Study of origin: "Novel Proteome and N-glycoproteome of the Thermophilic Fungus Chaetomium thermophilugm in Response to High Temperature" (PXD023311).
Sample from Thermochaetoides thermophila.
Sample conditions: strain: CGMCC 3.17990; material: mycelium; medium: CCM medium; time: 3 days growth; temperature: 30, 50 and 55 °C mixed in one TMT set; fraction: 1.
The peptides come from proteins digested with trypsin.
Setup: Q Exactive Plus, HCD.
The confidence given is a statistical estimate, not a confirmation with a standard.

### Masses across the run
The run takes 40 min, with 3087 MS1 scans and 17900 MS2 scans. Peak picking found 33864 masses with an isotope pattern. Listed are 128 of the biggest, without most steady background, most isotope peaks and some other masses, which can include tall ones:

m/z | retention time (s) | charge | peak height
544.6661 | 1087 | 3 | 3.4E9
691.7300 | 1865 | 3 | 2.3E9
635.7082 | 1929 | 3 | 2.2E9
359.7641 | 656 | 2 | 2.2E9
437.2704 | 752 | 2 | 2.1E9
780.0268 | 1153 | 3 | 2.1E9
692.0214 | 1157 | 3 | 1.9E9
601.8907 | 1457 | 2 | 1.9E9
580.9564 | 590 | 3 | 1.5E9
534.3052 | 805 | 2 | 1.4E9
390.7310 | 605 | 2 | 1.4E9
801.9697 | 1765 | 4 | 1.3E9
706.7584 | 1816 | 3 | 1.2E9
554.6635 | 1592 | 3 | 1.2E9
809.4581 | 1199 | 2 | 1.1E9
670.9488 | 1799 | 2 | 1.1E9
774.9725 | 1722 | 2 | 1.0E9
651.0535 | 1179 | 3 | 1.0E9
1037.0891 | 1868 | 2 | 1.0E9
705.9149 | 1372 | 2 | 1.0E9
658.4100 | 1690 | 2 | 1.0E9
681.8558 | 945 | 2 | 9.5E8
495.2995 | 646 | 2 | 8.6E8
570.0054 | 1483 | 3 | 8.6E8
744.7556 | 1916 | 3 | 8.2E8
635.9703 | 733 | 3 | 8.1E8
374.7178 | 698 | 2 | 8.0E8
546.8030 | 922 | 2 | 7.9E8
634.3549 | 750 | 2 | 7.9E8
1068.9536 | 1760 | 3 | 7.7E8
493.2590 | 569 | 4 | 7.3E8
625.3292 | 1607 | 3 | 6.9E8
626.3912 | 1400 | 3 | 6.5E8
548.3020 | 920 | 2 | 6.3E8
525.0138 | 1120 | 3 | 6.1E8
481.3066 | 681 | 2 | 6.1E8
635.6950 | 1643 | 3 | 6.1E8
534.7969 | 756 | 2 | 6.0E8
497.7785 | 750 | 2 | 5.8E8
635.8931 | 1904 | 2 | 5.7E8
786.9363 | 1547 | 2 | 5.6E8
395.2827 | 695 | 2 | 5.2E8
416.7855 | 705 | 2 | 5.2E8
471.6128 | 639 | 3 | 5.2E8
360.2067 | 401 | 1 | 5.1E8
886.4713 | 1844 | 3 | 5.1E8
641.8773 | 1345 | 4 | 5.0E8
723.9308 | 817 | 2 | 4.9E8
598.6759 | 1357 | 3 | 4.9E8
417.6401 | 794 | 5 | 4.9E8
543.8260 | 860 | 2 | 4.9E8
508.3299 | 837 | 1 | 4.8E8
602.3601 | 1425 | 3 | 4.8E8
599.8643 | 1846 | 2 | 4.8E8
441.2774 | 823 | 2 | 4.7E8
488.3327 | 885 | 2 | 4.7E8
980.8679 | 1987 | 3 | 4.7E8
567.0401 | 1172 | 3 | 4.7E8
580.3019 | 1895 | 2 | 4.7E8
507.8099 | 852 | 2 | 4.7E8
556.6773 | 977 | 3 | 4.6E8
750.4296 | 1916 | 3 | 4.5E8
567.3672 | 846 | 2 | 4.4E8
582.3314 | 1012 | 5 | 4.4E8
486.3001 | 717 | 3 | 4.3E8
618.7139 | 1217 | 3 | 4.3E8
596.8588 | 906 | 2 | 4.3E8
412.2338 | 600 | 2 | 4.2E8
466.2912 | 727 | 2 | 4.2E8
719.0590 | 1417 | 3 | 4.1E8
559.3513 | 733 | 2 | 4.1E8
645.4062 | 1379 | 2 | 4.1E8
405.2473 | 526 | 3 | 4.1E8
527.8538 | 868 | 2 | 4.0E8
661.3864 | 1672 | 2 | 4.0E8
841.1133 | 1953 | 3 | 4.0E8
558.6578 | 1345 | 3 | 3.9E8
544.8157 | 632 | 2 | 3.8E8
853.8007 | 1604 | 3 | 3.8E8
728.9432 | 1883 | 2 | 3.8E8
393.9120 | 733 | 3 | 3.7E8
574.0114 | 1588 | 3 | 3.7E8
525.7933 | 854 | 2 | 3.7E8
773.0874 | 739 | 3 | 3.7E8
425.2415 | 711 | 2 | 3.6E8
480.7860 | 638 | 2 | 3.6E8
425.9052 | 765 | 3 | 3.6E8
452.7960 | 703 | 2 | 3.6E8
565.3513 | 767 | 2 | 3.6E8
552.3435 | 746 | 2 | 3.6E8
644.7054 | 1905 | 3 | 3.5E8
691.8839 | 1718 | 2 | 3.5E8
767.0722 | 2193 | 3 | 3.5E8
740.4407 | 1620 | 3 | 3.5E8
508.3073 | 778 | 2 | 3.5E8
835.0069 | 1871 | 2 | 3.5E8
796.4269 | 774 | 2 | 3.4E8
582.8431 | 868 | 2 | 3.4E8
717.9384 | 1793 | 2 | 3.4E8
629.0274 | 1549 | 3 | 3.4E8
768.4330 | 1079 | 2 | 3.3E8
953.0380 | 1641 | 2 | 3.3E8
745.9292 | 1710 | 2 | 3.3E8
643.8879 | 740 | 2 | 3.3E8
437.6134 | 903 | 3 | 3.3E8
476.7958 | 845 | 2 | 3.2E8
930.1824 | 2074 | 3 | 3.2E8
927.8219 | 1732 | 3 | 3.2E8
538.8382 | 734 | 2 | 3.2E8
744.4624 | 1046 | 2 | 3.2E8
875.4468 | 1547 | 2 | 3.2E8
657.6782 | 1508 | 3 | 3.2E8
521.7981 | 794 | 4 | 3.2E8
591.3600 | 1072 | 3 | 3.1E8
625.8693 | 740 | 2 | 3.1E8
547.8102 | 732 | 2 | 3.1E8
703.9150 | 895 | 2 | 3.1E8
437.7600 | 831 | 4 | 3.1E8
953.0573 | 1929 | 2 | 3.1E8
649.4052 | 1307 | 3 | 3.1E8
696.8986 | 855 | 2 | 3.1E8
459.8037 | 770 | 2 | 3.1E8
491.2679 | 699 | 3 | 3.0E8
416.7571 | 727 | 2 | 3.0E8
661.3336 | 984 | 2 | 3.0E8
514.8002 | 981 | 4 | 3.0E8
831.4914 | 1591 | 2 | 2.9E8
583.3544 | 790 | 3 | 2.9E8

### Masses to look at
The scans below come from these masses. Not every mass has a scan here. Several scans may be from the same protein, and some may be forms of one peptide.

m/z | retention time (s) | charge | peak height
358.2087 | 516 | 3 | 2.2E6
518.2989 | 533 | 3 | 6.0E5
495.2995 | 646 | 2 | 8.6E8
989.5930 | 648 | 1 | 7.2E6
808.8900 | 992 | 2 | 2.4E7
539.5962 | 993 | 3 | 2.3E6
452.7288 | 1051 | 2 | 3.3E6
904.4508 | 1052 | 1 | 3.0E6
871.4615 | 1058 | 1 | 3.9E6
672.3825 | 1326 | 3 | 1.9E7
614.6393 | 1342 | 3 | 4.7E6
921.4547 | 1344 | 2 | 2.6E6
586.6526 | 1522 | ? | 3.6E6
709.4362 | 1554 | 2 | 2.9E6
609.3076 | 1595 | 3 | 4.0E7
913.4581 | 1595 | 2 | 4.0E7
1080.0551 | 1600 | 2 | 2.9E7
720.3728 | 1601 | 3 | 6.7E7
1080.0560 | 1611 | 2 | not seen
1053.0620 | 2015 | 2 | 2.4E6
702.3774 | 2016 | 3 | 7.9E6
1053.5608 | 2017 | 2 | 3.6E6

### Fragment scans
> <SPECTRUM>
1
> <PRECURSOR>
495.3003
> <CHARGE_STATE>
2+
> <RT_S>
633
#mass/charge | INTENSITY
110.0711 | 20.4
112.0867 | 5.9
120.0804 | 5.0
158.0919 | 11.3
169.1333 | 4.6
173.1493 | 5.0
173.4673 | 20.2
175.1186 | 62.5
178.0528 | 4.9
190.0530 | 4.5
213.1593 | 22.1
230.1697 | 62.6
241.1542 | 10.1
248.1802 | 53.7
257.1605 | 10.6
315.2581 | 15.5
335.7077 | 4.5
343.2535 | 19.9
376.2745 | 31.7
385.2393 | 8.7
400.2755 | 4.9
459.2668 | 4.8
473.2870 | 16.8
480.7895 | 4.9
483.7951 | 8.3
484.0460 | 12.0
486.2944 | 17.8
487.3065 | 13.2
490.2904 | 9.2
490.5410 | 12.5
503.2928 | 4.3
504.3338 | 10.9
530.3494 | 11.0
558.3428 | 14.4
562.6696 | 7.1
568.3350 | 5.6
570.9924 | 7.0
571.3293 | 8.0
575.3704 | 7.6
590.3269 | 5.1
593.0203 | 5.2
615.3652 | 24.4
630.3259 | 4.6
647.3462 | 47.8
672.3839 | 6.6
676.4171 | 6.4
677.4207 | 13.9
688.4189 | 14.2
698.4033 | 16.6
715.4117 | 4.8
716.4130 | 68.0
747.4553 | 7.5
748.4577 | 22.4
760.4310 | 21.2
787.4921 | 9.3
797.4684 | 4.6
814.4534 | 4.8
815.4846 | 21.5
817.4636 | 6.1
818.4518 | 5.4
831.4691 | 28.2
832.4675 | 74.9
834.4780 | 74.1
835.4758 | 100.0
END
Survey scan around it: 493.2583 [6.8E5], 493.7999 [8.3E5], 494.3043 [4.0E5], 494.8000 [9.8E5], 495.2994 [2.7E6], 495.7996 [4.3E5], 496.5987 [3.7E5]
Peak labels: 175.1186 y1, 503.2928 y5, 590.3269 y6, 647.3462 y7, 343.2535 b1, 400.2755 b2, 487.3065 b3, 558.3428 b4, 615.3652 b5, 716.4130 b6, 815.4846 b7, 158.0919 y1-NH3, 257.1605 y2-NH3, 630.3259 y7-NH3, 698.4033 b6-H2O, 797.4684 b7-H2O, 315.2581 a1, 530.3494 a4, 688.4189 a6, 486.2944 p-H2O 2+, 112.0867 Imm-R-NH3, 230.1697 whole tag
Sequences that fit:
1. [TMT6plex]-IGSAGTVR 99%
From: 40S ribosomal protein s5-like protein (CTHT_0015350, G0S1Z0, Chaetomium thermophilum)

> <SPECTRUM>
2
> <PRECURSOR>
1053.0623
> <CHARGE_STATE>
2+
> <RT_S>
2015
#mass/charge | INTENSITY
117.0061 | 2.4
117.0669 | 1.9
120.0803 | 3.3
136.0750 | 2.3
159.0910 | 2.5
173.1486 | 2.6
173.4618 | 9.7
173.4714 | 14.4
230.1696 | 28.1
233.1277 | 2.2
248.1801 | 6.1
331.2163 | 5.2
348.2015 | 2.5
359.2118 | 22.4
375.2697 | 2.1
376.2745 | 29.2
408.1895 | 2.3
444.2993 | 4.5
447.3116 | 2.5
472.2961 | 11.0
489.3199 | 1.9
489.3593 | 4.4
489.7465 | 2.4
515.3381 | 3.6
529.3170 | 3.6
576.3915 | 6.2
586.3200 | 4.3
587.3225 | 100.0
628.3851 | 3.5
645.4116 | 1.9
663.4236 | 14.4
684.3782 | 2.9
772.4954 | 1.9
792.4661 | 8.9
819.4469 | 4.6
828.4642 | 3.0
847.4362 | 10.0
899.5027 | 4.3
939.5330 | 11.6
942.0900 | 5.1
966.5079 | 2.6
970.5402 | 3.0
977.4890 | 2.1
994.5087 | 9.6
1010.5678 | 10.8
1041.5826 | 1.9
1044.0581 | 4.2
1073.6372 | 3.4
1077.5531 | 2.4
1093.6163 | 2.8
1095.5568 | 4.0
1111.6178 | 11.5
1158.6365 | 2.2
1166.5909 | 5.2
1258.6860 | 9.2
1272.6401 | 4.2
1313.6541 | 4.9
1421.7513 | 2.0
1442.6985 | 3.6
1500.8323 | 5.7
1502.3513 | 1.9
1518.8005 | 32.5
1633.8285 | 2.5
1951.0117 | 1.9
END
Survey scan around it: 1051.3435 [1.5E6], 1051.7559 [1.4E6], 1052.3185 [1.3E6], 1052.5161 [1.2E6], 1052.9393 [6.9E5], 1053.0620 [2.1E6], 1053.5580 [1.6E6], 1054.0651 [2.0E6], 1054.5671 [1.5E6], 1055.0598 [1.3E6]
Peak labels: 376.2745 y1, 489.3593 y2, 576.3915 y3, 663.4236 y4, 792.4661 y5, 939.5330 y6, 1010.5678 y7, 1111.6178 y8, 1258.6860 y9, 1421.7513 y10, 1518.8005 y11, 1633.8285 y12, 359.2118 b1, 472.2961 b2, 587.3225 b3, 684.3782 b4, 847.4362 b5, 994.5087 b6, 1095.5568 b7, 1166.5909 b8, 1313.6541 b9, 1442.6985 b10, 645.4116 y4-H2O, 1093.6163 y8-H2O, 1077.5531 b7-H2O, 331.2163 a1, 444.2993 a2, 819.4469 a5, 966.5079 a6, 1044.0581 p-H2O 2+, 408.1895 internal-PYF, 120.0803 Imm-F, 136.0750 Imm-Y, 230.1696 whole tag
Sequences that fit:
1. [TMT6plex]-ELDPYFTAFESSIK[TMT6plex] 99%
From: mRNA-capping enzyme subunit alpha (CTHT_0023020, G0S4P1, Chaetomium thermophilum)

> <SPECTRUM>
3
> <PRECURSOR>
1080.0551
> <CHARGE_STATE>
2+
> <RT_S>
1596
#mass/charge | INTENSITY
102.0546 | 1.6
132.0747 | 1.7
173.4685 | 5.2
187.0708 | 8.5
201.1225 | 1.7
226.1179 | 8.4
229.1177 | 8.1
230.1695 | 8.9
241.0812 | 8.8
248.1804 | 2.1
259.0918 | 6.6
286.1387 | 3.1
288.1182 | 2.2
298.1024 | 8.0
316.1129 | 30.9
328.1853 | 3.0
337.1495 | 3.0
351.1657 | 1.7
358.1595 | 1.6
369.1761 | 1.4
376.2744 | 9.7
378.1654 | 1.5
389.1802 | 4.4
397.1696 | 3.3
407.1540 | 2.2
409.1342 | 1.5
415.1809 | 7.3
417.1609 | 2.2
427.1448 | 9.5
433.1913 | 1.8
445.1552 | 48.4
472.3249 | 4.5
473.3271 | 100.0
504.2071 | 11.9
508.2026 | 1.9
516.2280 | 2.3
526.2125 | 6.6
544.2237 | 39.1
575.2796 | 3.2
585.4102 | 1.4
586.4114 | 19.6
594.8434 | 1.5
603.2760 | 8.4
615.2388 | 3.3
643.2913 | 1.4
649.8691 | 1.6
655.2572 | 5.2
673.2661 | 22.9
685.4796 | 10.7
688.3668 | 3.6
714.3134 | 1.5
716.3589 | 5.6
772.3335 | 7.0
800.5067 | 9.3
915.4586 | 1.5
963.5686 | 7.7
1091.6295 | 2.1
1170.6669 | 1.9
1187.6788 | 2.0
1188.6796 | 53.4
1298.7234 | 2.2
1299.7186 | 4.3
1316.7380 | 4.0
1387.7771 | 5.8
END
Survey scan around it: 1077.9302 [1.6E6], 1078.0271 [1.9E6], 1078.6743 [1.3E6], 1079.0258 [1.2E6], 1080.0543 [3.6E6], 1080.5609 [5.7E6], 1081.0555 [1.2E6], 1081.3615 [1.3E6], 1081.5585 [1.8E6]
Peak labels: 376.2744 y1, 473.3271 y2, 586.4114 y3, 685.4796 y4, 800.5067 y5, 963.5686 y6, 1091.6295 y7, 1188.6796 y8, 594.8434 y8 2+, 1316.7380 y9, 1387.7771 y10, 259.0918 b2, 316.1129 b3, 445.1552 b4, 544.2237 b5, 673.2661 b6, 772.3335 b7, 1170.6669 y8-H2O, 1298.7234 y9-H2O, 1299.7186 y9-NH3, 649.8691 y9-H2O 2+, 241.0812 b2-H2O, 298.1024 b3-H2O, 427.1448 b4-H2O, 526.2125 b5-H2O, 655.2572 b6-H2O, 102.0546 a1, 288.1182 a3, 417.1609 a4, 516.2280 a5, 187.0708 internal-EG, 201.1225 internal-EV-CO, 226.1179 internal-QP, 229.1177 internal-EV, 286.1387 internal-GEV, 328.1853 internal-VEV, 358.1595 internal-EVE, 378.1654 internal-YDV, 389.1802 internal-PQY, 407.1540 internal-QYD, 415.1809 internal-EGEV, 504.2071 internal-PQYD, 603.2760 internal-PQYDV, 716.3589 internal-PQYDVL, 230.1695 whole tag
Sequences that fit:
1. [Acetyl]-SEGEVEVAQPQYDVLPK[TMT6plex] 99%
From: 40S ribosomal protein s5-like protein (CTHT_0015350, G0S1Z0, Chaetomium thermophilum)

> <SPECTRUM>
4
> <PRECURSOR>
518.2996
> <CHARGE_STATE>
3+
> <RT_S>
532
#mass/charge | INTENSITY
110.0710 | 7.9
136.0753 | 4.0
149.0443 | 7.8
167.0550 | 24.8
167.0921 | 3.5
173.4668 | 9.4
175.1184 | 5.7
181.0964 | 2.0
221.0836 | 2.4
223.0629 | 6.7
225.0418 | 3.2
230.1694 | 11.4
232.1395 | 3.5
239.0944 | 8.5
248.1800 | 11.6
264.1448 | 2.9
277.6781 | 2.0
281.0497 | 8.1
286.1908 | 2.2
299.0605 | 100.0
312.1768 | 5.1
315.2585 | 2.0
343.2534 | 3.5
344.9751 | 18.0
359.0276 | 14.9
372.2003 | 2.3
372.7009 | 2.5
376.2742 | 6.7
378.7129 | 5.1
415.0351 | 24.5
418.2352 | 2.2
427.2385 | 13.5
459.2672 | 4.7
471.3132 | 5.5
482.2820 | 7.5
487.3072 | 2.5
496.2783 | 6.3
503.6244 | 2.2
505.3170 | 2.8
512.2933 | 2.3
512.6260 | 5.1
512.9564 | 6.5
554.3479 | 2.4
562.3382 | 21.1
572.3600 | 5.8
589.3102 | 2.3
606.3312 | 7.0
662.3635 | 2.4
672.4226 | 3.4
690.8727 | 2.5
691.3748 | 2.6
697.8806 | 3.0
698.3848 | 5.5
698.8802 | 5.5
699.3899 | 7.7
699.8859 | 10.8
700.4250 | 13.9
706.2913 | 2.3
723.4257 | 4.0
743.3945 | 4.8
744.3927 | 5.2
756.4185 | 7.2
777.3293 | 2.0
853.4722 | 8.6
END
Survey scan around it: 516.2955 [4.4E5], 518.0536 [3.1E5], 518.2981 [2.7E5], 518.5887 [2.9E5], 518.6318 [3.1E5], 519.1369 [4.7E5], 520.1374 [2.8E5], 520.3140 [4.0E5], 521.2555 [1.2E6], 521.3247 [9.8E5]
Peak labels: 376.2742 y1, 505.3170 y2, 562.3382 y3, 756.4185 y4, 378.7129 y4 2+, 853.4722 y5, 427.2385 y5 2+, 343.2534 b1, 471.3132 b2, 572.3600 b3, 496.2783 b6 2+, 589.3102 b8 2+, 487.3072 y2-H2O, 418.2352 y5-H2O 2+, 554.3479 b3-H2O, 315.2585 a1, 512.2933 p-H2O 3+, 512.6260 p-NH3 3+, 110.0710 Imm-H, 230.1694 whole tag, 512.9564 p-NH3 3+ 13C
Sequences that fit:
1. [TMT6plex]-LQTQPH[Carbamidomethyl]GEK[TMT6plex] 90%
From: Carrier protein (Ymc1)-like protein (CTHT_0016270, G0S278, Chaetomium thermophilum)

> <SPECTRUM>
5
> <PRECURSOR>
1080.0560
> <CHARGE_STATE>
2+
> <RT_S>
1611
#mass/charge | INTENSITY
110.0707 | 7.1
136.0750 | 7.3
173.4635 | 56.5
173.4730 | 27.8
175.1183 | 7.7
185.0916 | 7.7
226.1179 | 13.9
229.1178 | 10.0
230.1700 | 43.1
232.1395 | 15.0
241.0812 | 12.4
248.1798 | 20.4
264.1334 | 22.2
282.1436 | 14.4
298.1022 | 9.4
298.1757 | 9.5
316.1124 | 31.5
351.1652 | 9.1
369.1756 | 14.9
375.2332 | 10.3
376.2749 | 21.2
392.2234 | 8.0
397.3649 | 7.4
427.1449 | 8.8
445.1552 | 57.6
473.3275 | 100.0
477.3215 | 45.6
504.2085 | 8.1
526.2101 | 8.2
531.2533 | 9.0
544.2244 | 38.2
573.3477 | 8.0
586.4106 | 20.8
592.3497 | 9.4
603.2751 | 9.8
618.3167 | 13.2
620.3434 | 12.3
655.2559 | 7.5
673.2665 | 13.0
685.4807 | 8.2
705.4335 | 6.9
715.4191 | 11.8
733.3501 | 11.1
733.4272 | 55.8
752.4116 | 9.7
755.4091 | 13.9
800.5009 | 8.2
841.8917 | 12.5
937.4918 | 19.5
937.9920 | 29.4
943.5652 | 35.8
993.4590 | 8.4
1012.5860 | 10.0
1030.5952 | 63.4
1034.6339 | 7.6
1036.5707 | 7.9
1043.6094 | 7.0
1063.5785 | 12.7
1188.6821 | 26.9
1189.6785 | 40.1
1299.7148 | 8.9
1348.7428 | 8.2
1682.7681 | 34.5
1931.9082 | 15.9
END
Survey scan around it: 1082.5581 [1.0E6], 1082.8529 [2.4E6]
Same precursor as scan 3 and at about the same time. The peaks in common include that scan's b5, b6, y1, y2, y3, y4, y5 and y8.
Peak labels: 376.2749 y1, 473.3275 y2, 586.4106 y3, 685.4807 y4, 800.5009 y5, 1188.6821 y8, 316.1124 b3, 445.1552 b4, 544.2244 b5, 673.2665 b6, 1299.7148 y9-NH3, 241.0812 b2-H2O, 298.1022 b3-H2O, 427.1449 b4-H2O, 526.2101 b5-H2O, 655.2559 b6-H2O, 504.2085 internal-PQYD, 603.2751 internal-PQYDV, 136.0750 Imm-Y, 230.1700 whole tag
Sequences that fit:
1. [Acetyl]-SEGEVEVAQPQYDVLPK[TMT6plex] 99%
From: 40S ribosomal protein s5-like protein (CTHT_0015350, G0S1Z0, Chaetomium thermophilum)

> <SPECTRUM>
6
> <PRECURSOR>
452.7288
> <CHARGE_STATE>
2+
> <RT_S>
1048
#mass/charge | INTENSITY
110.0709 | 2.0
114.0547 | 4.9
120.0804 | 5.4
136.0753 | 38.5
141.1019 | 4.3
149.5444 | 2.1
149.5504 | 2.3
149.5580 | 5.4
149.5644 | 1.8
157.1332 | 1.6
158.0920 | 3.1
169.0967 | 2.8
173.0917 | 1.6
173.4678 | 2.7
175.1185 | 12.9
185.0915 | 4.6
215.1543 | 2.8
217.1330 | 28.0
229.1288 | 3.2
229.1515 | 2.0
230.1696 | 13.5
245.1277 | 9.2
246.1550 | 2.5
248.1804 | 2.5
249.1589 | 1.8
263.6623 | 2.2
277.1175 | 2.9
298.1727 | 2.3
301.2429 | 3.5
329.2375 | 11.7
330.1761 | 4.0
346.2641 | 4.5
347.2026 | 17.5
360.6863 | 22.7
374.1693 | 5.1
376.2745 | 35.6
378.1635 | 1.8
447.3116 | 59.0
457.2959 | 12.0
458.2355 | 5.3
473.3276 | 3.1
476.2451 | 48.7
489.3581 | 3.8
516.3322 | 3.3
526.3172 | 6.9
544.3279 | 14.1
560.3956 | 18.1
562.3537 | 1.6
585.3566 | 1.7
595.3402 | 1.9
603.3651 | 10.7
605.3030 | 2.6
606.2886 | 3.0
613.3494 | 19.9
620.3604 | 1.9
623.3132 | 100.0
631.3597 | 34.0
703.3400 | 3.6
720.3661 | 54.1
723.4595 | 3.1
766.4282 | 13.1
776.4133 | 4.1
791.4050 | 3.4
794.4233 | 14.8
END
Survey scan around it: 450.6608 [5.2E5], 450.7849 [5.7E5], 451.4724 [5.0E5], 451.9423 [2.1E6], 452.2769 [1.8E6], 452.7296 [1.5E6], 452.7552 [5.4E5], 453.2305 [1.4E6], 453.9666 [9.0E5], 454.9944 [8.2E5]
Peak labels: 175.1185 y1, 246.1550 y2, 347.2026 y3, 476.2451 y4, 623.3132 y5, 720.3661 y6, 360.6863 y6 2+, 791.4050 y7, 114.0547 b1, 185.0915 b2, 158.0920 y1-NH3, 229.1288 y2-NH3, 330.1761 y3-NH3, 458.2355 y4-H2O, 605.3030 y5-H2O, 606.2886 y5-NH3, 703.3400 y6-NH3, 141.1019 internal-AP-CO, 169.0967 internal-AP, 173.0917 internal-TA, 217.1330 internal-PF-CO, 245.1277 internal-PF, 277.1175 internal-FE, 374.1693 internal-PFE, 378.1635 internal-FET, 120.0804 Imm-F
Sequences that fit:
1. [Acetyl]-AAPFETAR 99%
From: Uncharacterized protein (CTHT_0033870, G0S5W5, Chaetomium thermophilum)
Likely interfering peptide: [TMT6plex]-VQSSYLAK[TMT6plex] (3+, m/z 451.94): 376.2745 y1, 447.3116 y2, 457.2959 b2, 544.3279 b3, 560.3956 y3, 631.3597 b4, 723.4595 y4, 794.4233 b5

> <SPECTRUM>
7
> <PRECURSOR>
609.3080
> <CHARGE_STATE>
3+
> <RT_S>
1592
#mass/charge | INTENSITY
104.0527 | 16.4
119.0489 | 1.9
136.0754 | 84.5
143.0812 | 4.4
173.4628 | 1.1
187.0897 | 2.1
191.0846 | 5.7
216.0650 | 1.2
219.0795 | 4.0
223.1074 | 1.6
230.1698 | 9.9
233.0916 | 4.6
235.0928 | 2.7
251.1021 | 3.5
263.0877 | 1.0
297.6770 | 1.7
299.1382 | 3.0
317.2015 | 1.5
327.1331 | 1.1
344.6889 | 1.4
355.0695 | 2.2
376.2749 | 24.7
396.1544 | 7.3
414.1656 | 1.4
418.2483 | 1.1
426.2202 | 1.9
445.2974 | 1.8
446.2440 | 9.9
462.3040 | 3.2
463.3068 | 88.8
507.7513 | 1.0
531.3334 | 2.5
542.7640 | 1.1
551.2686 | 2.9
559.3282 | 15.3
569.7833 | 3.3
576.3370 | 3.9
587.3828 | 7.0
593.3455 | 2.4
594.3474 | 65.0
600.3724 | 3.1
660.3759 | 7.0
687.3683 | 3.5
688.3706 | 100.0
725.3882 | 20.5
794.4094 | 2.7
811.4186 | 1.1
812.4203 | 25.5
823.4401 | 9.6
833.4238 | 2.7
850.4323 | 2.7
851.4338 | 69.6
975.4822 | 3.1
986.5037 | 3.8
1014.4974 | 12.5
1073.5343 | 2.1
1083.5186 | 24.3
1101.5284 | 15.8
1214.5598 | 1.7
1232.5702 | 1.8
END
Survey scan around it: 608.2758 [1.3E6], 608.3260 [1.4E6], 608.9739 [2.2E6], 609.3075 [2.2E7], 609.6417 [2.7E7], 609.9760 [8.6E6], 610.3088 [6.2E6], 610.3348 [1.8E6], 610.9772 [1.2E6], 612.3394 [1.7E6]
Peak labels: 376.2749 y1, 463.3068 y2, 594.3474 y3, 297.6770 y3 2+, 725.3882 y4, 812.4203 y5, 975.4822 y6, 317.2015 b1, 446.2440 b2, 559.3282 b3, 688.3706 b4, 851.4338 b5, 1014.4974 b6, 1101.5284 b7, 1232.5702 b8, 445.2974 y2-H2O, 576.3370 y3-H2O, 794.4094 y5-H2O, 833.4238 b5-H2O, 1083.5186 b7-H2O, 1214.5598 b8-H2O, 418.2483 a2, 531.3334 a3, 660.3759 a4, 823.4401 a5, 986.5037 a6, 1073.5343 a7, 191.0846 internal-SM-CO, 219.0795 internal-SM, 223.1074 internal-YS-CO, 233.0916 internal-YS-H2O, 235.0928 internal-MM-CO, 251.1021 internal-YS, 263.0877 internal-MM, 299.1382 internal-YY-CO, 327.1331 internal-YY, 396.1544 internal-YYS-H2O, 414.1656 internal-YYS, 104.0527 Imm-M, 136.0754 Imm-Y, 230.1698 whole tag
Sequences that fit:
1. [TMT6plex]-SELEYYSMMSK[TMT6plex] 99%
From: 60S ribosomal protein l30-like protein (CTHT_0063820, G0SEI0, Chaetomium thermophilum)

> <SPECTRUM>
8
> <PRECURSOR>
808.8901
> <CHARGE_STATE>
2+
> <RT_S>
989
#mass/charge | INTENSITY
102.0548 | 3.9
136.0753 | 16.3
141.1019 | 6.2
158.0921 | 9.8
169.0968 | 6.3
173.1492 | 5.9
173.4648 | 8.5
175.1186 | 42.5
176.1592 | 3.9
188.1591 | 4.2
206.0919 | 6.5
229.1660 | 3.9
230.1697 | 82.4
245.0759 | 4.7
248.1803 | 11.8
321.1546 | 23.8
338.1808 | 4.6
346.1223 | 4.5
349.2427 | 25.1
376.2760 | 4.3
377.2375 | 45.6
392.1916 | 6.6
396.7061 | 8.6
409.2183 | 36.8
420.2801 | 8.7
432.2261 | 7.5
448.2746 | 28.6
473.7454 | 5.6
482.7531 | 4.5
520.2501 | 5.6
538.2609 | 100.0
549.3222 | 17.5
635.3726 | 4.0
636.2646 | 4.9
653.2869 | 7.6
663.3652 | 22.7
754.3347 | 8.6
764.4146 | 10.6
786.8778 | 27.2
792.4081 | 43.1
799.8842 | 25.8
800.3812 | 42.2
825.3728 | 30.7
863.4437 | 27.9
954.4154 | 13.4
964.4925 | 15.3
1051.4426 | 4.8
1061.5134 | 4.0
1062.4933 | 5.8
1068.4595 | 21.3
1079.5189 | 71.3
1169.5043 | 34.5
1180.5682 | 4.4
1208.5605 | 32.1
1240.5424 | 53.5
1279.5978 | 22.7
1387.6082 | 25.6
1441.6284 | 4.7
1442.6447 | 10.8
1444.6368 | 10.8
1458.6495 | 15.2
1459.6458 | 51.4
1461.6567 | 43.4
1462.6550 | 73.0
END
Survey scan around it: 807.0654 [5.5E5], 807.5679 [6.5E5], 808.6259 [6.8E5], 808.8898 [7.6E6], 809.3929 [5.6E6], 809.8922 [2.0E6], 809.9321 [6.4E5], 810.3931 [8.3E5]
Peak labels: 175.1186 y1, 338.1808 y2, 409.2183 y3, 538.2609 y4, 653.2869 y5, 754.3347 y6, 825.3728 y7, 954.4154 y8, 1068.4595 y9, 1169.5043 y10, 1240.5424 y11, 377.2375 b1, 448.2746 b2, 549.3222 b3, 663.3652 b4, 792.4081 b5, 863.4437 b6, 964.4925 b7, 1079.5189 b8, 1208.5605 b9, 1279.5978 b10, 158.0921 y1-NH3, 321.1546 y2-NH3, 392.1916 y3-NH3, 520.2501 y4-H2O, 636.2646 y5-NH3, 1061.5134 b8-H2O, 1062.4933 b8-NH3, 349.2427 a1, 420.2801 a2, 635.3726 a4, 764.4146 a5, 1180.5682 a9, 799.8842 p-H2O 2+, 800.3812 p-NH3 2+, 245.0759 internal-DE, 346.1223 internal-TDE, 102.0548 Imm-E, 136.0753 Imm-Y, 230.1697 whole tag
Sequences that fit:
1. [TMT6plex]-FATNEATDEAYR 99%
From: AAA+ ATPase domain-containing protein (CTHT_0001590, G0RZ38, Chaetomium thermophilum)

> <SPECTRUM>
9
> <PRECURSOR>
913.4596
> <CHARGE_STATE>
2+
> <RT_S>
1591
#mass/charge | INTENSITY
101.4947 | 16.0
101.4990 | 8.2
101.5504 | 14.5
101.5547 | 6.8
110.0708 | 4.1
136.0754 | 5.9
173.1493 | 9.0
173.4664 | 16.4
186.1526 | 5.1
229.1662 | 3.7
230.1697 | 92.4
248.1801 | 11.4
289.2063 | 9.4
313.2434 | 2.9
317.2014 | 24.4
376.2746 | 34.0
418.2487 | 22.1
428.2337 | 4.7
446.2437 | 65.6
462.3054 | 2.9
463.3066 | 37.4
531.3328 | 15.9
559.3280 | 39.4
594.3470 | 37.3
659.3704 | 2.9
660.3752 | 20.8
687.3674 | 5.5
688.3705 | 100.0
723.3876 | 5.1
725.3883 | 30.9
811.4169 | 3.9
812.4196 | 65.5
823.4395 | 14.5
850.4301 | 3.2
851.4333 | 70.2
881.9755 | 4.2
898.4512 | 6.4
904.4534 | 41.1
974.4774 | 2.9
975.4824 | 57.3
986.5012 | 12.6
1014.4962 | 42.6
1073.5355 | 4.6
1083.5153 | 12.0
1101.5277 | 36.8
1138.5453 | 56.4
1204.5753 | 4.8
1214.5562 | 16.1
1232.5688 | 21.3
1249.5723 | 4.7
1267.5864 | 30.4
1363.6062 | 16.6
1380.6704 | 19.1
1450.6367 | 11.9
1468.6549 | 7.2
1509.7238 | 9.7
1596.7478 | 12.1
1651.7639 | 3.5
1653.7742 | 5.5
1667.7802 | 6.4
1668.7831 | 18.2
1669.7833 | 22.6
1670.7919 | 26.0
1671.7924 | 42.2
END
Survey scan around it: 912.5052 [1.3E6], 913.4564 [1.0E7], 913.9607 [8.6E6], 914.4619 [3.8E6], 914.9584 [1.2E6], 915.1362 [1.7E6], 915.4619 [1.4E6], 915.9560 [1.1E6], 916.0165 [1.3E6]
Same neutral mass as scan 7, in a different charge state and at about the same time. Shared peaks include that scan's b7, b8, y1, y2, y3, y4, y5 and y6.
Peak labels: 376.2746 y1, 463.3066 y2, 594.3470 y3, 725.3883 y4, 812.4196 y5, 975.4824 y6, 1138.5453 y7, 1267.5864 y8, 1380.6704 y9, 1509.7238 y10, 317.2014 b1, 446.2437 b2, 559.3280 b3, 688.3705 b4, 851.4333 b5, 1014.4962 b6, 1101.5277 b7, 1232.5688 b8, 1363.6062 b9, 1450.6367 b10, 1249.5723 y8-H2O, 428.2337 b2-H2O, 1083.5153 b7-H2O, 1214.5562 b8-H2O, 289.2063 a1, 418.2487 a2, 531.3328 a3, 660.3752 a4, 823.4395 a5, 986.5012 a6, 1073.5355 a7, 1204.5753 a8, 904.4534 p-H2O 2+, 136.0754 Imm-Y, 230.1697 whole tag
Sequences that fit:
1. [TMT6plex]-SELEYYSMMSK[TMT6plex] 99%
From: 60S ribosomal protein l30-like protein (CTHT_0063820, G0SEI0, Chaetomium thermophilum)

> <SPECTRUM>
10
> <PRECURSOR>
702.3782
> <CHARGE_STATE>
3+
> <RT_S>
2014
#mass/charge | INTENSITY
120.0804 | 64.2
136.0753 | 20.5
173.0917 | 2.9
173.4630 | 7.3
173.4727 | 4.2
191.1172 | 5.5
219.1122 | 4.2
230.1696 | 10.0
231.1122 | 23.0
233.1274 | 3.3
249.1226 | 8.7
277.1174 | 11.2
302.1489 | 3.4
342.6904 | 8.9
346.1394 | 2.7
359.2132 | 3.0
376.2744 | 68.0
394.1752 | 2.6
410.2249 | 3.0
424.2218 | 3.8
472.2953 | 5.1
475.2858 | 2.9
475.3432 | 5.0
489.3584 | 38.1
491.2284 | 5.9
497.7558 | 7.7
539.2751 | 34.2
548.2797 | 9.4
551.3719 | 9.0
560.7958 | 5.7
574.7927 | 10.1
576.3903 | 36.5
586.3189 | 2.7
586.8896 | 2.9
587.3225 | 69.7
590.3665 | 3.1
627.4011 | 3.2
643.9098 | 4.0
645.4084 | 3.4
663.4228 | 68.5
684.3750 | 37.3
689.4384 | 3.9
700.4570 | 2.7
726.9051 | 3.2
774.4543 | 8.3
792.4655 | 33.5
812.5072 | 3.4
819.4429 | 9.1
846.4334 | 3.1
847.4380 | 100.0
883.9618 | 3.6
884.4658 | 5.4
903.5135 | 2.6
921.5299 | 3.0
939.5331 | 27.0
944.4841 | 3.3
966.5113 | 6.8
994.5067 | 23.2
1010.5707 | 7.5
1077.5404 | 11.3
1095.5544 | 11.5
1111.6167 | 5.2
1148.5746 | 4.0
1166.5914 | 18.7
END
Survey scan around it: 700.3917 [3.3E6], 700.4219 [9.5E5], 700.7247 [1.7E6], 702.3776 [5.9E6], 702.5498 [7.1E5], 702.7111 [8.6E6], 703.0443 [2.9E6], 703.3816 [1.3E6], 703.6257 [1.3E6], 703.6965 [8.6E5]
The same neutral mass as scan 2, in a different charge state and at about the same time. Recurring here: that scan's y1, y2, y3, y4, y5, y6, y7 and y8.
Peak labels: 376.2744 y1, 489.3584 y2, 576.3903 y3, 663.4228 y4, 792.4655 y5, 939.5331 y6, 1010.5707 y7, 1111.6167 y8, 359.2132 b1, 472.2953 b2, 587.3225 b3, 684.3750 b4, 847.4380 b5, 994.5067 b6, 1095.5544 b7, 1166.5914 b8, 645.4084 y4-H2O, 774.4543 y5-H2O, 921.5299 y6-H2O, 1077.5404 b7-H2O, 1148.5746 b8-H2O, 819.4429 a5, 966.5113 a6, 173.0917 internal-TA, 191.1172 internal-AF-CO, 219.1122 internal-AF, 231.1122 internal-FT-H2O, 249.1226 internal-FT, 277.1174 internal-FE, 120.0804 Imm-F, 136.0753 Imm-Y, 230.1696 whole tag
Sequences that fit:
1. [TMT6plex]-ELDPYFTAFESSIK[TMT6plex] 99%
From: mRNA-capping enzyme subunit alpha (CTHT_0023020, G0S4P1, Chaetomium thermophilum)

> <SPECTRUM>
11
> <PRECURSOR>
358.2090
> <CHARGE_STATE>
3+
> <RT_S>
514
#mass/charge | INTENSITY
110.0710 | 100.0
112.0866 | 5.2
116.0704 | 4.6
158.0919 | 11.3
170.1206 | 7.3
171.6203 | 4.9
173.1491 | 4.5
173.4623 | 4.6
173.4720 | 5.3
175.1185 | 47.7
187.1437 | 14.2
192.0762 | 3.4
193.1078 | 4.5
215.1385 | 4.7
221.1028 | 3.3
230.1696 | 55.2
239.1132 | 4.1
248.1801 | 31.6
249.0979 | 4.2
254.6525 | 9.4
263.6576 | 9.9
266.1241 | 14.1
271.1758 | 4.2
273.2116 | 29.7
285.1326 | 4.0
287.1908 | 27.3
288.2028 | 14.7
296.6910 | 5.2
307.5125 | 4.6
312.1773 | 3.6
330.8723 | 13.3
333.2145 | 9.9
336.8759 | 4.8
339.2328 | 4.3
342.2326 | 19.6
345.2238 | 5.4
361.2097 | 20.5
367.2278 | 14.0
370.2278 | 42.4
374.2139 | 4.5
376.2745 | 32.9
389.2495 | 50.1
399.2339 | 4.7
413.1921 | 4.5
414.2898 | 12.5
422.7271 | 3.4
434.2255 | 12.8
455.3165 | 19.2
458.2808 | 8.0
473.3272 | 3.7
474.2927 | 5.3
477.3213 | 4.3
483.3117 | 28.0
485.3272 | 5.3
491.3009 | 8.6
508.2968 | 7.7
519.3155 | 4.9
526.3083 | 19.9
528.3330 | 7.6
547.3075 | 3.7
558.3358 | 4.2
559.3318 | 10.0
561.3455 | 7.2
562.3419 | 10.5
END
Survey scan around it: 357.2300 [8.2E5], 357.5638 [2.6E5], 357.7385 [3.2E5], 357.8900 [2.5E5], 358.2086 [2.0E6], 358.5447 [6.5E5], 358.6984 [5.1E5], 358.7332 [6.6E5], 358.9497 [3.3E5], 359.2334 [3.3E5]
Peak labels: 175.1185 y1, 288.2028 y2, 389.2495 y3, 526.3083 y4, 263.6576 y4 2+, 287.1908 b1, 434.2255 b2, 547.3075 b3, 158.0919 y1-NH3, 271.1758 y2-NH3, 508.2968 y4-H2O, 254.6525 y4-H2O 2+, 370.2278 b2-CH4SO, 483.3117 b3-CH4SO, 519.3155 a3, 336.8759 p-CH4SO 3+, 110.0710 Imm-H, 112.0866 Imm-R-NH3, 230.1696 whole tag
Sequences that fit:
1. [TMT6plex]-GM[Oxidation]LHTLR 99%
From: RING-type E3 ubiquitin transferase (CTHT_0065750, G0SGB7, Chaetomium thermophilum)

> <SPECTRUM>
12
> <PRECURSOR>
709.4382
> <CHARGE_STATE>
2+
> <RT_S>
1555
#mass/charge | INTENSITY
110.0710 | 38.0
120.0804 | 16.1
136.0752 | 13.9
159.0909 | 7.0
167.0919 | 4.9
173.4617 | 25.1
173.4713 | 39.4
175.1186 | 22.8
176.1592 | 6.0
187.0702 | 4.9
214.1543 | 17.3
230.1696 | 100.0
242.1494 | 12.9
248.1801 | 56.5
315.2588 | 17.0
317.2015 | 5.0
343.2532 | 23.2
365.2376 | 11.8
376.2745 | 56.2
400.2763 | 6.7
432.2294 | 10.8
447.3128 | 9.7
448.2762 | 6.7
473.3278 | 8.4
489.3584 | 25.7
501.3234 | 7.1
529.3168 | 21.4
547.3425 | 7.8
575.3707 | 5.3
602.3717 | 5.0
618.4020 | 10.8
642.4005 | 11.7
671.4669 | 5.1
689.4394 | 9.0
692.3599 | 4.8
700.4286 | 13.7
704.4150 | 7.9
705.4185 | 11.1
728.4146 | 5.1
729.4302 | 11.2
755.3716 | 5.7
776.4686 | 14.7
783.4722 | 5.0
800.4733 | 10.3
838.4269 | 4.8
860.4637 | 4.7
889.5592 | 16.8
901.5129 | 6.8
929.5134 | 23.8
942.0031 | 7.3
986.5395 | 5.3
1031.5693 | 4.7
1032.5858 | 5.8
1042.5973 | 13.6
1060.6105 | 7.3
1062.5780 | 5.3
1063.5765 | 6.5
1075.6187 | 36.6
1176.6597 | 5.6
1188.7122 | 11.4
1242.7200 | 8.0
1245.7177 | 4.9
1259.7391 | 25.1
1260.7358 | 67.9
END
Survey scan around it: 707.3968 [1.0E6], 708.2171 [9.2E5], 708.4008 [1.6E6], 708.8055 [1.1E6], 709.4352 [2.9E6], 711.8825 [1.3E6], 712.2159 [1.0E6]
Peak labels: 376.2745 y1, 489.3584 y2, 618.4020 y3, 689.4394 y4, 776.4686 y5, 889.5592 y6, 1075.6187 y8, 343.2532 b1, 400.2763 b2, 529.3168 b3, 642.4005 b4, 729.4302 b5, 800.4733 b6, 929.5134 b7, 1042.5973 b8, 315.2588 a1, 501.3234 a3, 901.5129 a7, 700.4286 p-H2O 2+, 230.1696 whole tag
Sequences that fit:
1. [TMT6plex]-IGELSAELK[TMT6plex] 99%
From: Uncharacterized protein (CTHT_0032220, G0S4Z6, Chaetomium thermophilum)

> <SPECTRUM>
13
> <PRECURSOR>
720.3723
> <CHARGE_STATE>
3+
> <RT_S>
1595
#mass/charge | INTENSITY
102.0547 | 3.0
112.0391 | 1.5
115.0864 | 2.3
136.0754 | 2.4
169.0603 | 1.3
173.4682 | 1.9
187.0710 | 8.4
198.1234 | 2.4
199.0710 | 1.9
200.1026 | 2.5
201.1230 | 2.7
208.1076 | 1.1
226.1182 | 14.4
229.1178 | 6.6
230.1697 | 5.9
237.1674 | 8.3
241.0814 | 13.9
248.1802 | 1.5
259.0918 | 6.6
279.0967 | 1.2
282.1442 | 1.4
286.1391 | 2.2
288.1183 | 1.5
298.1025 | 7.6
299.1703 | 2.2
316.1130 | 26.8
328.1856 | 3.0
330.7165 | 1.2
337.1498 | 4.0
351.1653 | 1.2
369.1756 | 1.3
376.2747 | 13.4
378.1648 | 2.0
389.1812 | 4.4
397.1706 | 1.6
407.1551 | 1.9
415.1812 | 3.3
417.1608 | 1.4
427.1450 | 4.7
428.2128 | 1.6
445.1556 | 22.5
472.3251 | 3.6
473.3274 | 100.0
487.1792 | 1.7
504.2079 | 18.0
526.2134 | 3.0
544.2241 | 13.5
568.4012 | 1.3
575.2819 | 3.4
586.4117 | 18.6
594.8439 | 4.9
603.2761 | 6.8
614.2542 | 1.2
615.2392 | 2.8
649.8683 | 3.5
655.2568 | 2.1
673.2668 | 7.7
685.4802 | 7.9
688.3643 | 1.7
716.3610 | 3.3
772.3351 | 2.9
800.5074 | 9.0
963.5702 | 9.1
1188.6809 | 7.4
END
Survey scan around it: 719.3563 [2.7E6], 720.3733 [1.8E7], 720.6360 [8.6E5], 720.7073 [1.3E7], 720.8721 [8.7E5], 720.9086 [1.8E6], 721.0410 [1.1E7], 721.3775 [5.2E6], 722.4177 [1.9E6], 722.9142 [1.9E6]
Same neutral mass as scan 3, in a different charge state and at about the same time. Shared peaks include that scan's y1, y2, y3, y4, y5, y6, y8 and y8 2+.
Peak labels: 376.2747 y1, 473.3274 y2, 237.1674 y2 2+, 586.4117 y3, 685.4802 y4, 800.5074 y5, 963.5702 y6, 1188.6809 y8, 594.8439 y8 2+, 259.0918 b2, 316.1130 b3, 445.1556 b4, 544.2241 b5, 673.2668 b6, 772.3351 b7, 568.4012 y3-H2O, 649.8683 y9-H2O 2+, 241.0814 b2-H2O, 298.1025 b3-H2O, 427.1450 b4-H2O, 526.2134 b5-H2O, 655.2568 b6-H2O, 102.0547 a1, 288.1183 a3, 417.1608 a4, 169.0603 internal-EG-H2O, 187.0710 internal-EG, 198.1234 internal-QP-CO, 200.1026 internal-AQ, 201.1230 internal-EV-CO, 226.1182 internal-QP, 229.1178 internal-EV, 279.0967 internal-YD, 286.1391 internal-GEV, 299.1703 internal-VAQ, 328.1856 internal-VEV, 378.1648 internal-YDV, 389.1812 internal-PQY, 407.1551 internal-QYD, 415.1812 internal-EGEV, 428.2128 internal-EVAQ, 504.2079 internal-PQYD, 603.2761 internal-PQYDV, 716.3610 internal-PQYDVL, 136.0754 Imm-Y, 230.1697 whole tag
Sequences that fit:
1. [Acetyl]-SEGEVEVAQPQYDVLPK[TMT6plex] 99%
From: 40S ribosomal protein s5-like protein (CTHT_0015350, G0S1Z0, Chaetomium thermophilum)

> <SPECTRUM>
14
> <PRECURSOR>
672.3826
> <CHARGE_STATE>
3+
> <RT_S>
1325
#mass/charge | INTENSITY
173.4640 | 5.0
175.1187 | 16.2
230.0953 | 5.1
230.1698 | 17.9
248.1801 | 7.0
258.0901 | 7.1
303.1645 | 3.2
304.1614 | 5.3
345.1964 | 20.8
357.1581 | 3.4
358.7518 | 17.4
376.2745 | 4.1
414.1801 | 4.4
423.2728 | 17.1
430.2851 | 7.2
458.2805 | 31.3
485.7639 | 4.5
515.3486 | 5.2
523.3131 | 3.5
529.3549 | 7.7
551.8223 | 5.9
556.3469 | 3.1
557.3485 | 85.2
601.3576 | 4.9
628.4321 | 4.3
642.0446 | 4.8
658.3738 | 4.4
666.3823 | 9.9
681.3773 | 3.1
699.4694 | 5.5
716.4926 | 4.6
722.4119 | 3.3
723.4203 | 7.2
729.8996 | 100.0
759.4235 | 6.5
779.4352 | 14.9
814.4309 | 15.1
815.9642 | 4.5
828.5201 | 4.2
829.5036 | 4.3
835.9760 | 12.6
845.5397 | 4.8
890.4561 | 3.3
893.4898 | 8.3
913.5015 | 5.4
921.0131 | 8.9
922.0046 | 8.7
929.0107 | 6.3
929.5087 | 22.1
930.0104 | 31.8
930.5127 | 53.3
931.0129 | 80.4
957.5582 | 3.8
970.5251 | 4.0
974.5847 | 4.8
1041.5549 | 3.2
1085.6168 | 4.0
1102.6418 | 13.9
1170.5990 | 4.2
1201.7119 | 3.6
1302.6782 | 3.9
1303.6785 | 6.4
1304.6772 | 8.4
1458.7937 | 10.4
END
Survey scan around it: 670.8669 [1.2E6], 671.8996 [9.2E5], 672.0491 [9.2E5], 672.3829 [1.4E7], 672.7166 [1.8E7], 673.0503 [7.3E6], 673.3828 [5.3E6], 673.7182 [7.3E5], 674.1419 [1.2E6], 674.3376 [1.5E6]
Peak labels: 175.1187 y1, 716.4926 y4, 358.7518 y4 2+, 845.5397 y5, 423.2728 y5 2+, 974.5847 y6, 523.3131 y7 2+, 1102.6418 y8, 551.8223 y8 2+, 1201.7119 y9, 601.3576 y9 2+, 681.3773 y10 2+, 1458.7937 y11, 729.8996 y11 2+, 779.4352 y12 2+, 835.9760 y13 2+, 345.1964 b1, 458.2805 b2, 557.3485 b3, 814.4309 b5, 913.5015 b6, 970.5251 b7, 1041.5549 b8, 1170.5990 b9, 921.0131 b13 2+, 515.3486 y2-NH3, 628.4321 y3-NH3, 699.4694 y4-NH3, 828.5201 y5-NH3, 957.5582 y6-NH3, 1085.6168 y8-NH3, 430.2851 a2, 529.3549 a3, 666.3823 p-H2O 3+, 230.0953 internal-PC[Carbamidomethyl]-CO, 258.0901 internal-PC[Carbamidomethyl], 357.1581 internal-VPC[Carbamidomethyl], 414.1801 internal-PC[Carbamidomethyl]VG, 230.1698 whole tag
Sequences that fit:
1. [TMT6plex]-DLVPC[Carbamidomethyl]VGAEEALK[TMT6plex]R 99%
From: RING-type E3 ubiquitin transferase (CTHT_0065750, G0SGB7, Chaetomium thermophilum)

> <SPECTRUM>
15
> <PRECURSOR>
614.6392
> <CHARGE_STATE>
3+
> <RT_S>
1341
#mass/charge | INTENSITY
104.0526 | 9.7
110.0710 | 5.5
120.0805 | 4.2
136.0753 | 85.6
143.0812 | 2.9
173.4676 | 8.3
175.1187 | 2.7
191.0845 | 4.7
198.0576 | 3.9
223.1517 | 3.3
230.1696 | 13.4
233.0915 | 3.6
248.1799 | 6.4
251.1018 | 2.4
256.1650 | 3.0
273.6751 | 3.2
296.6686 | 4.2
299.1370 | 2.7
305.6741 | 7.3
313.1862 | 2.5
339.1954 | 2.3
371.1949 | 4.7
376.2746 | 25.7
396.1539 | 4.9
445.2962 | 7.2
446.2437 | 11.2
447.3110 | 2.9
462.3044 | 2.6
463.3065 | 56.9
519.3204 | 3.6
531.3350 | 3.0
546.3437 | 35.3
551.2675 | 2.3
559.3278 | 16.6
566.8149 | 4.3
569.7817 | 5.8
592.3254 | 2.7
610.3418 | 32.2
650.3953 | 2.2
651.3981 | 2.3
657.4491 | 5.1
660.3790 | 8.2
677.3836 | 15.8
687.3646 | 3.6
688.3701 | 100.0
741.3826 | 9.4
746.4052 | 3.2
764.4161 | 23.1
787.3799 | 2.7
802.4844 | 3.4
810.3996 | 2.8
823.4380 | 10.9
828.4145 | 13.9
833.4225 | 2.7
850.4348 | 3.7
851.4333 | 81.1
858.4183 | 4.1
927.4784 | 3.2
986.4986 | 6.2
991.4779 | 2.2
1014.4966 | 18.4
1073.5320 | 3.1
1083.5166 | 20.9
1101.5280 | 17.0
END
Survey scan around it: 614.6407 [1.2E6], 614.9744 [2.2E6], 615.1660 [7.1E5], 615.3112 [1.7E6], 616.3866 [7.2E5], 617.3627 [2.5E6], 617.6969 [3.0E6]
Relative to scan 9, the neutral mass is about 15.99 Da heavier. The peaks in common include that scan's b2, b3, b4, b5, b6, b7, y1 and y2. Moved by the same mass: scan 9's y3 to 610.3418, y4 to 741.3826, y5 to 828.4145, y6 to 991.4779.
Peak labels: 376.2746 y1, 463.3065 y2, 610.3418 y3, 305.6741 y3 2+, 741.3826 y4, 371.1949 y4 2+, 828.4145 y5, 991.4779 y6, 446.2437 b2, 559.3278 b3, 688.3701 b4, 851.4333 b5, 1014.4966 b6, 1101.5280 b7, 445.2962 y2-H2O, 223.1517 y2-H2O 2+, 546.3437 y3-CH4SO, 592.3254 y3-H2O, 273.6751 y3-CH4SO 2+, 296.6686 y3-H2O 2+, 677.3836 y4-CH4SO, 339.1954 y4-CH4SO 2+, 764.4161 y5-CH4SO, 810.3996 y5-H2O, 927.4784 y6-CH4SO, 833.4225 b5-H2O, 1083.5166 b7-H2O, 531.3350 a3, 660.3790 a4, 823.4380 a5, 986.4986 a6, 1073.5320 a7, 233.0915 internal-YS-H2O, 251.1018 internal-YS, 104.0526 Imm-M, 136.0753 Imm-Y, 230.1696 whole tag
Sequences that fit:
1. [TMT6plex]-SELEYYSMM[Oxidation]SK[TMT6plex] 99%
From: 60S ribosomal protein l30-like protein (CTHT_0063820, G0SEI0, Chaetomium thermophilum)

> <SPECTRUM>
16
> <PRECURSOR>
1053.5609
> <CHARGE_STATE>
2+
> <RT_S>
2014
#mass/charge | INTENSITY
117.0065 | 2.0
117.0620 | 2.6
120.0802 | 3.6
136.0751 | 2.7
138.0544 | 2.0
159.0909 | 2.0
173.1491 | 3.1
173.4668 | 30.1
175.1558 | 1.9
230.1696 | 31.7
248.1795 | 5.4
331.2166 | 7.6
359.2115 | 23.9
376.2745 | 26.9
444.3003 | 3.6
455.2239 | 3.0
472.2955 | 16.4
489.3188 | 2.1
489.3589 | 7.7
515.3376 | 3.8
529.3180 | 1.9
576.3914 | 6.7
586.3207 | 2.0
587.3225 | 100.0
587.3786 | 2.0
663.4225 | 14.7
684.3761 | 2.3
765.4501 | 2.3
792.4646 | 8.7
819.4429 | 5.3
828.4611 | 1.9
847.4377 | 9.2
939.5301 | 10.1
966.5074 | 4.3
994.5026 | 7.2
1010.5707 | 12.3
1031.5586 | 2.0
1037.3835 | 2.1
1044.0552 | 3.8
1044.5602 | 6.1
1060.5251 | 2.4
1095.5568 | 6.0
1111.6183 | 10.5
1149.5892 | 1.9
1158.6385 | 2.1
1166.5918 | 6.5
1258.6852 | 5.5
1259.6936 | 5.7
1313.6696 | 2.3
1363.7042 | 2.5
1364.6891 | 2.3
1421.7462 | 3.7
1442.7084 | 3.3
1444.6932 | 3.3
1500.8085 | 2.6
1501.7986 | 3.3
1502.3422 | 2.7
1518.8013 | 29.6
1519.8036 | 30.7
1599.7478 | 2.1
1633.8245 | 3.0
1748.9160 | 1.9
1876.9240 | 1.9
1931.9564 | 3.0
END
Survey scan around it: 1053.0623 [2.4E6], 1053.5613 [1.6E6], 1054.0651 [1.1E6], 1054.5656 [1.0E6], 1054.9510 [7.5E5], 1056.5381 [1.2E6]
Peak labels: 376.2745 y1, 489.3589 y2, 576.3914 y3, 663.4225 y4, 792.4646 y5, 939.5301 y6, 1010.5707 y7, 1111.6183 y8, 1258.6852 y9, 1421.7462 y10, 1518.8013 y11, 1633.8245 y12, 359.2115 b1, 472.2955 b2, 587.3225 b3, 684.3761 b4, 847.4377 b5, 994.5026 b6, 1095.5568 b7, 1166.5918 b8, 1313.6696 b9, 1442.7084 b10, 331.2166 a1, 444.3003 a2, 819.4429 a5, 966.5074 a6, 1044.0552 p-H2O 2+, 120.0802 Imm-F, 136.0751 Imm-Y, 230.1696 whole tag, 1044.5602 p-H2O 2+ 13C, 1259.6936 y9 13C, 1519.8036 y11 13C
Sequences that fit:
1. [TMT6plex]-ELDPYFTAFESSIK[TMT6plex] as its M+1 isotope 99%
From: mRNA-capping enzyme subunit alpha (CTHT_0023020, G0S4P1, Chaetomium thermophilum)

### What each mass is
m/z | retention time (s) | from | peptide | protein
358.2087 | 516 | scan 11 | [TMT6plex]-GM[Oxidation]LHTLR | RING-type E3 ubiquitin transferase (G0SGB7)
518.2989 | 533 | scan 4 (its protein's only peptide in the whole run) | [TMT6plex]-LQTQPH[Carbamidomethyl]GEK[TMT6plex] | Carrier protein (Ymc1)-like protein (G0S278) (rests on one peptide)
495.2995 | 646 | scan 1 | [TMT6plex]-IGSAGTVR | 40S ribosomal protein s5-like protein (G0S1Z0)
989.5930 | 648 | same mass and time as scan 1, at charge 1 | [TMT6plex]-IGSAGTVR | 40S ribosomal protein s5-like protein (G0S1Z0)
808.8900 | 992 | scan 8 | [TMT6plex]-FATNEATDEAYR | AAA+ ATPase domain-containing protein (G0RZ38)
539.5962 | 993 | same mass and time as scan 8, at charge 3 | [TMT6plex]-FATNEATDEAYR | AAA+ ATPase domain-containing protein (G0RZ38)
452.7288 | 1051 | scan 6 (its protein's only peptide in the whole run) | [Acetyl]-AAPFETAR | Uncharacterized protein (G0S5W5) (rests on one peptide)
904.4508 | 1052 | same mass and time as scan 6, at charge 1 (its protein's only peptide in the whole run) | [Acetyl]-AAPFETAR | Uncharacterized protein (G0S5W5) (rests on one peptide)
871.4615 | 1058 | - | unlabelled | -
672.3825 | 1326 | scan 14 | [TMT6plex]-DLVPC[Carbamidomethyl]VGAEEALK[TMT6plex]R | RING-type E3 ubiquitin transferase (G0SGB7)
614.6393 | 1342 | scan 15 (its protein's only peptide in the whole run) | [TMT6plex]-SELEYYSMM[Oxidation]SK[TMT6plex] | 60S ribosomal protein l30-like protein (G0SEI0) (rests on one peptide)
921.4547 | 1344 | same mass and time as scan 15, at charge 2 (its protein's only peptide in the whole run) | [TMT6plex]-SELEYYSMM[Oxidation]SK[TMT6plex] | 60S ribosomal protein l30-like protein (G0SEI0) (rests on one peptide)
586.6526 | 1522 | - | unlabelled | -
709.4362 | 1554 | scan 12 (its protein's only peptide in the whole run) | [TMT6plex]-IGELSAELK[TMT6plex] | Uncharacterized protein (G0S4Z6) (rests on one peptide)
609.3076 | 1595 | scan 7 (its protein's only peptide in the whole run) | [TMT6plex]-SELEYYSMMSK[TMT6plex] | 60S ribosomal protein l30-like protein (G0SEI0) (rests on one peptide)
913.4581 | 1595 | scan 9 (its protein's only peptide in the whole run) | [TMT6plex]-SELEYYSMMSK[TMT6plex] | 60S ribosomal protein l30-like protein (G0SEI0) (rests on one peptide)
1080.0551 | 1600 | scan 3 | [Acetyl]-SEGEVEVAQPQYDVLPK[TMT6plex] | 40S ribosomal protein s5-like protein (G0S1Z0)
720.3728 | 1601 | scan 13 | [Acetyl]-SEGEVEVAQPQYDVLPK[TMT6plex] | 40S ribosomal protein s5-like protein (G0S1Z0)
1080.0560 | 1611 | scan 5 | [Acetyl]-SEGEVEVAQPQYDVLPK[TMT6plex] | 40S ribosomal protein s5-like protein (G0S1Z0)
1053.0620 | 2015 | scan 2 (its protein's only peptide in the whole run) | [TMT6plex]-ELDPYFTAFESSIK[TMT6plex] | mRNA-capping enzyme subunit alpha (G0S4P1) (rests on one peptide)
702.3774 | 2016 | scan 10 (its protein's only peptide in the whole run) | [TMT6plex]-ELDPYFTAFESSIK[TMT6plex] | mRNA-capping enzyme subunit alpha (G0S4P1) (rests on one peptide)
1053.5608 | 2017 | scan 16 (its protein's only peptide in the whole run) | [TMT6plex]-ELDPYFTAFESSIK[TMT6plex] as its M+1 isotope | mRNA-capping enzyme subunit alpha (G0S4P1) (rests on one peptide)

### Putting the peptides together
- Scans 1, 3, 5 and 13: 2 peptides of 40S ribosomal protein s5-like protein (CTHT_0015350, G0S1Z0, Chaetomium thermophilum). These scans cover residues 2-18 and 136-143 of its 212 residues.
- Scans 11 and 14: 2 peptides of RING-type E3 ubiquitin transferase (CTHT_0065750, G0SGB7, Chaetomium thermophilum). These scans cover residues 858-864 and 900-913 of its 1056 residues.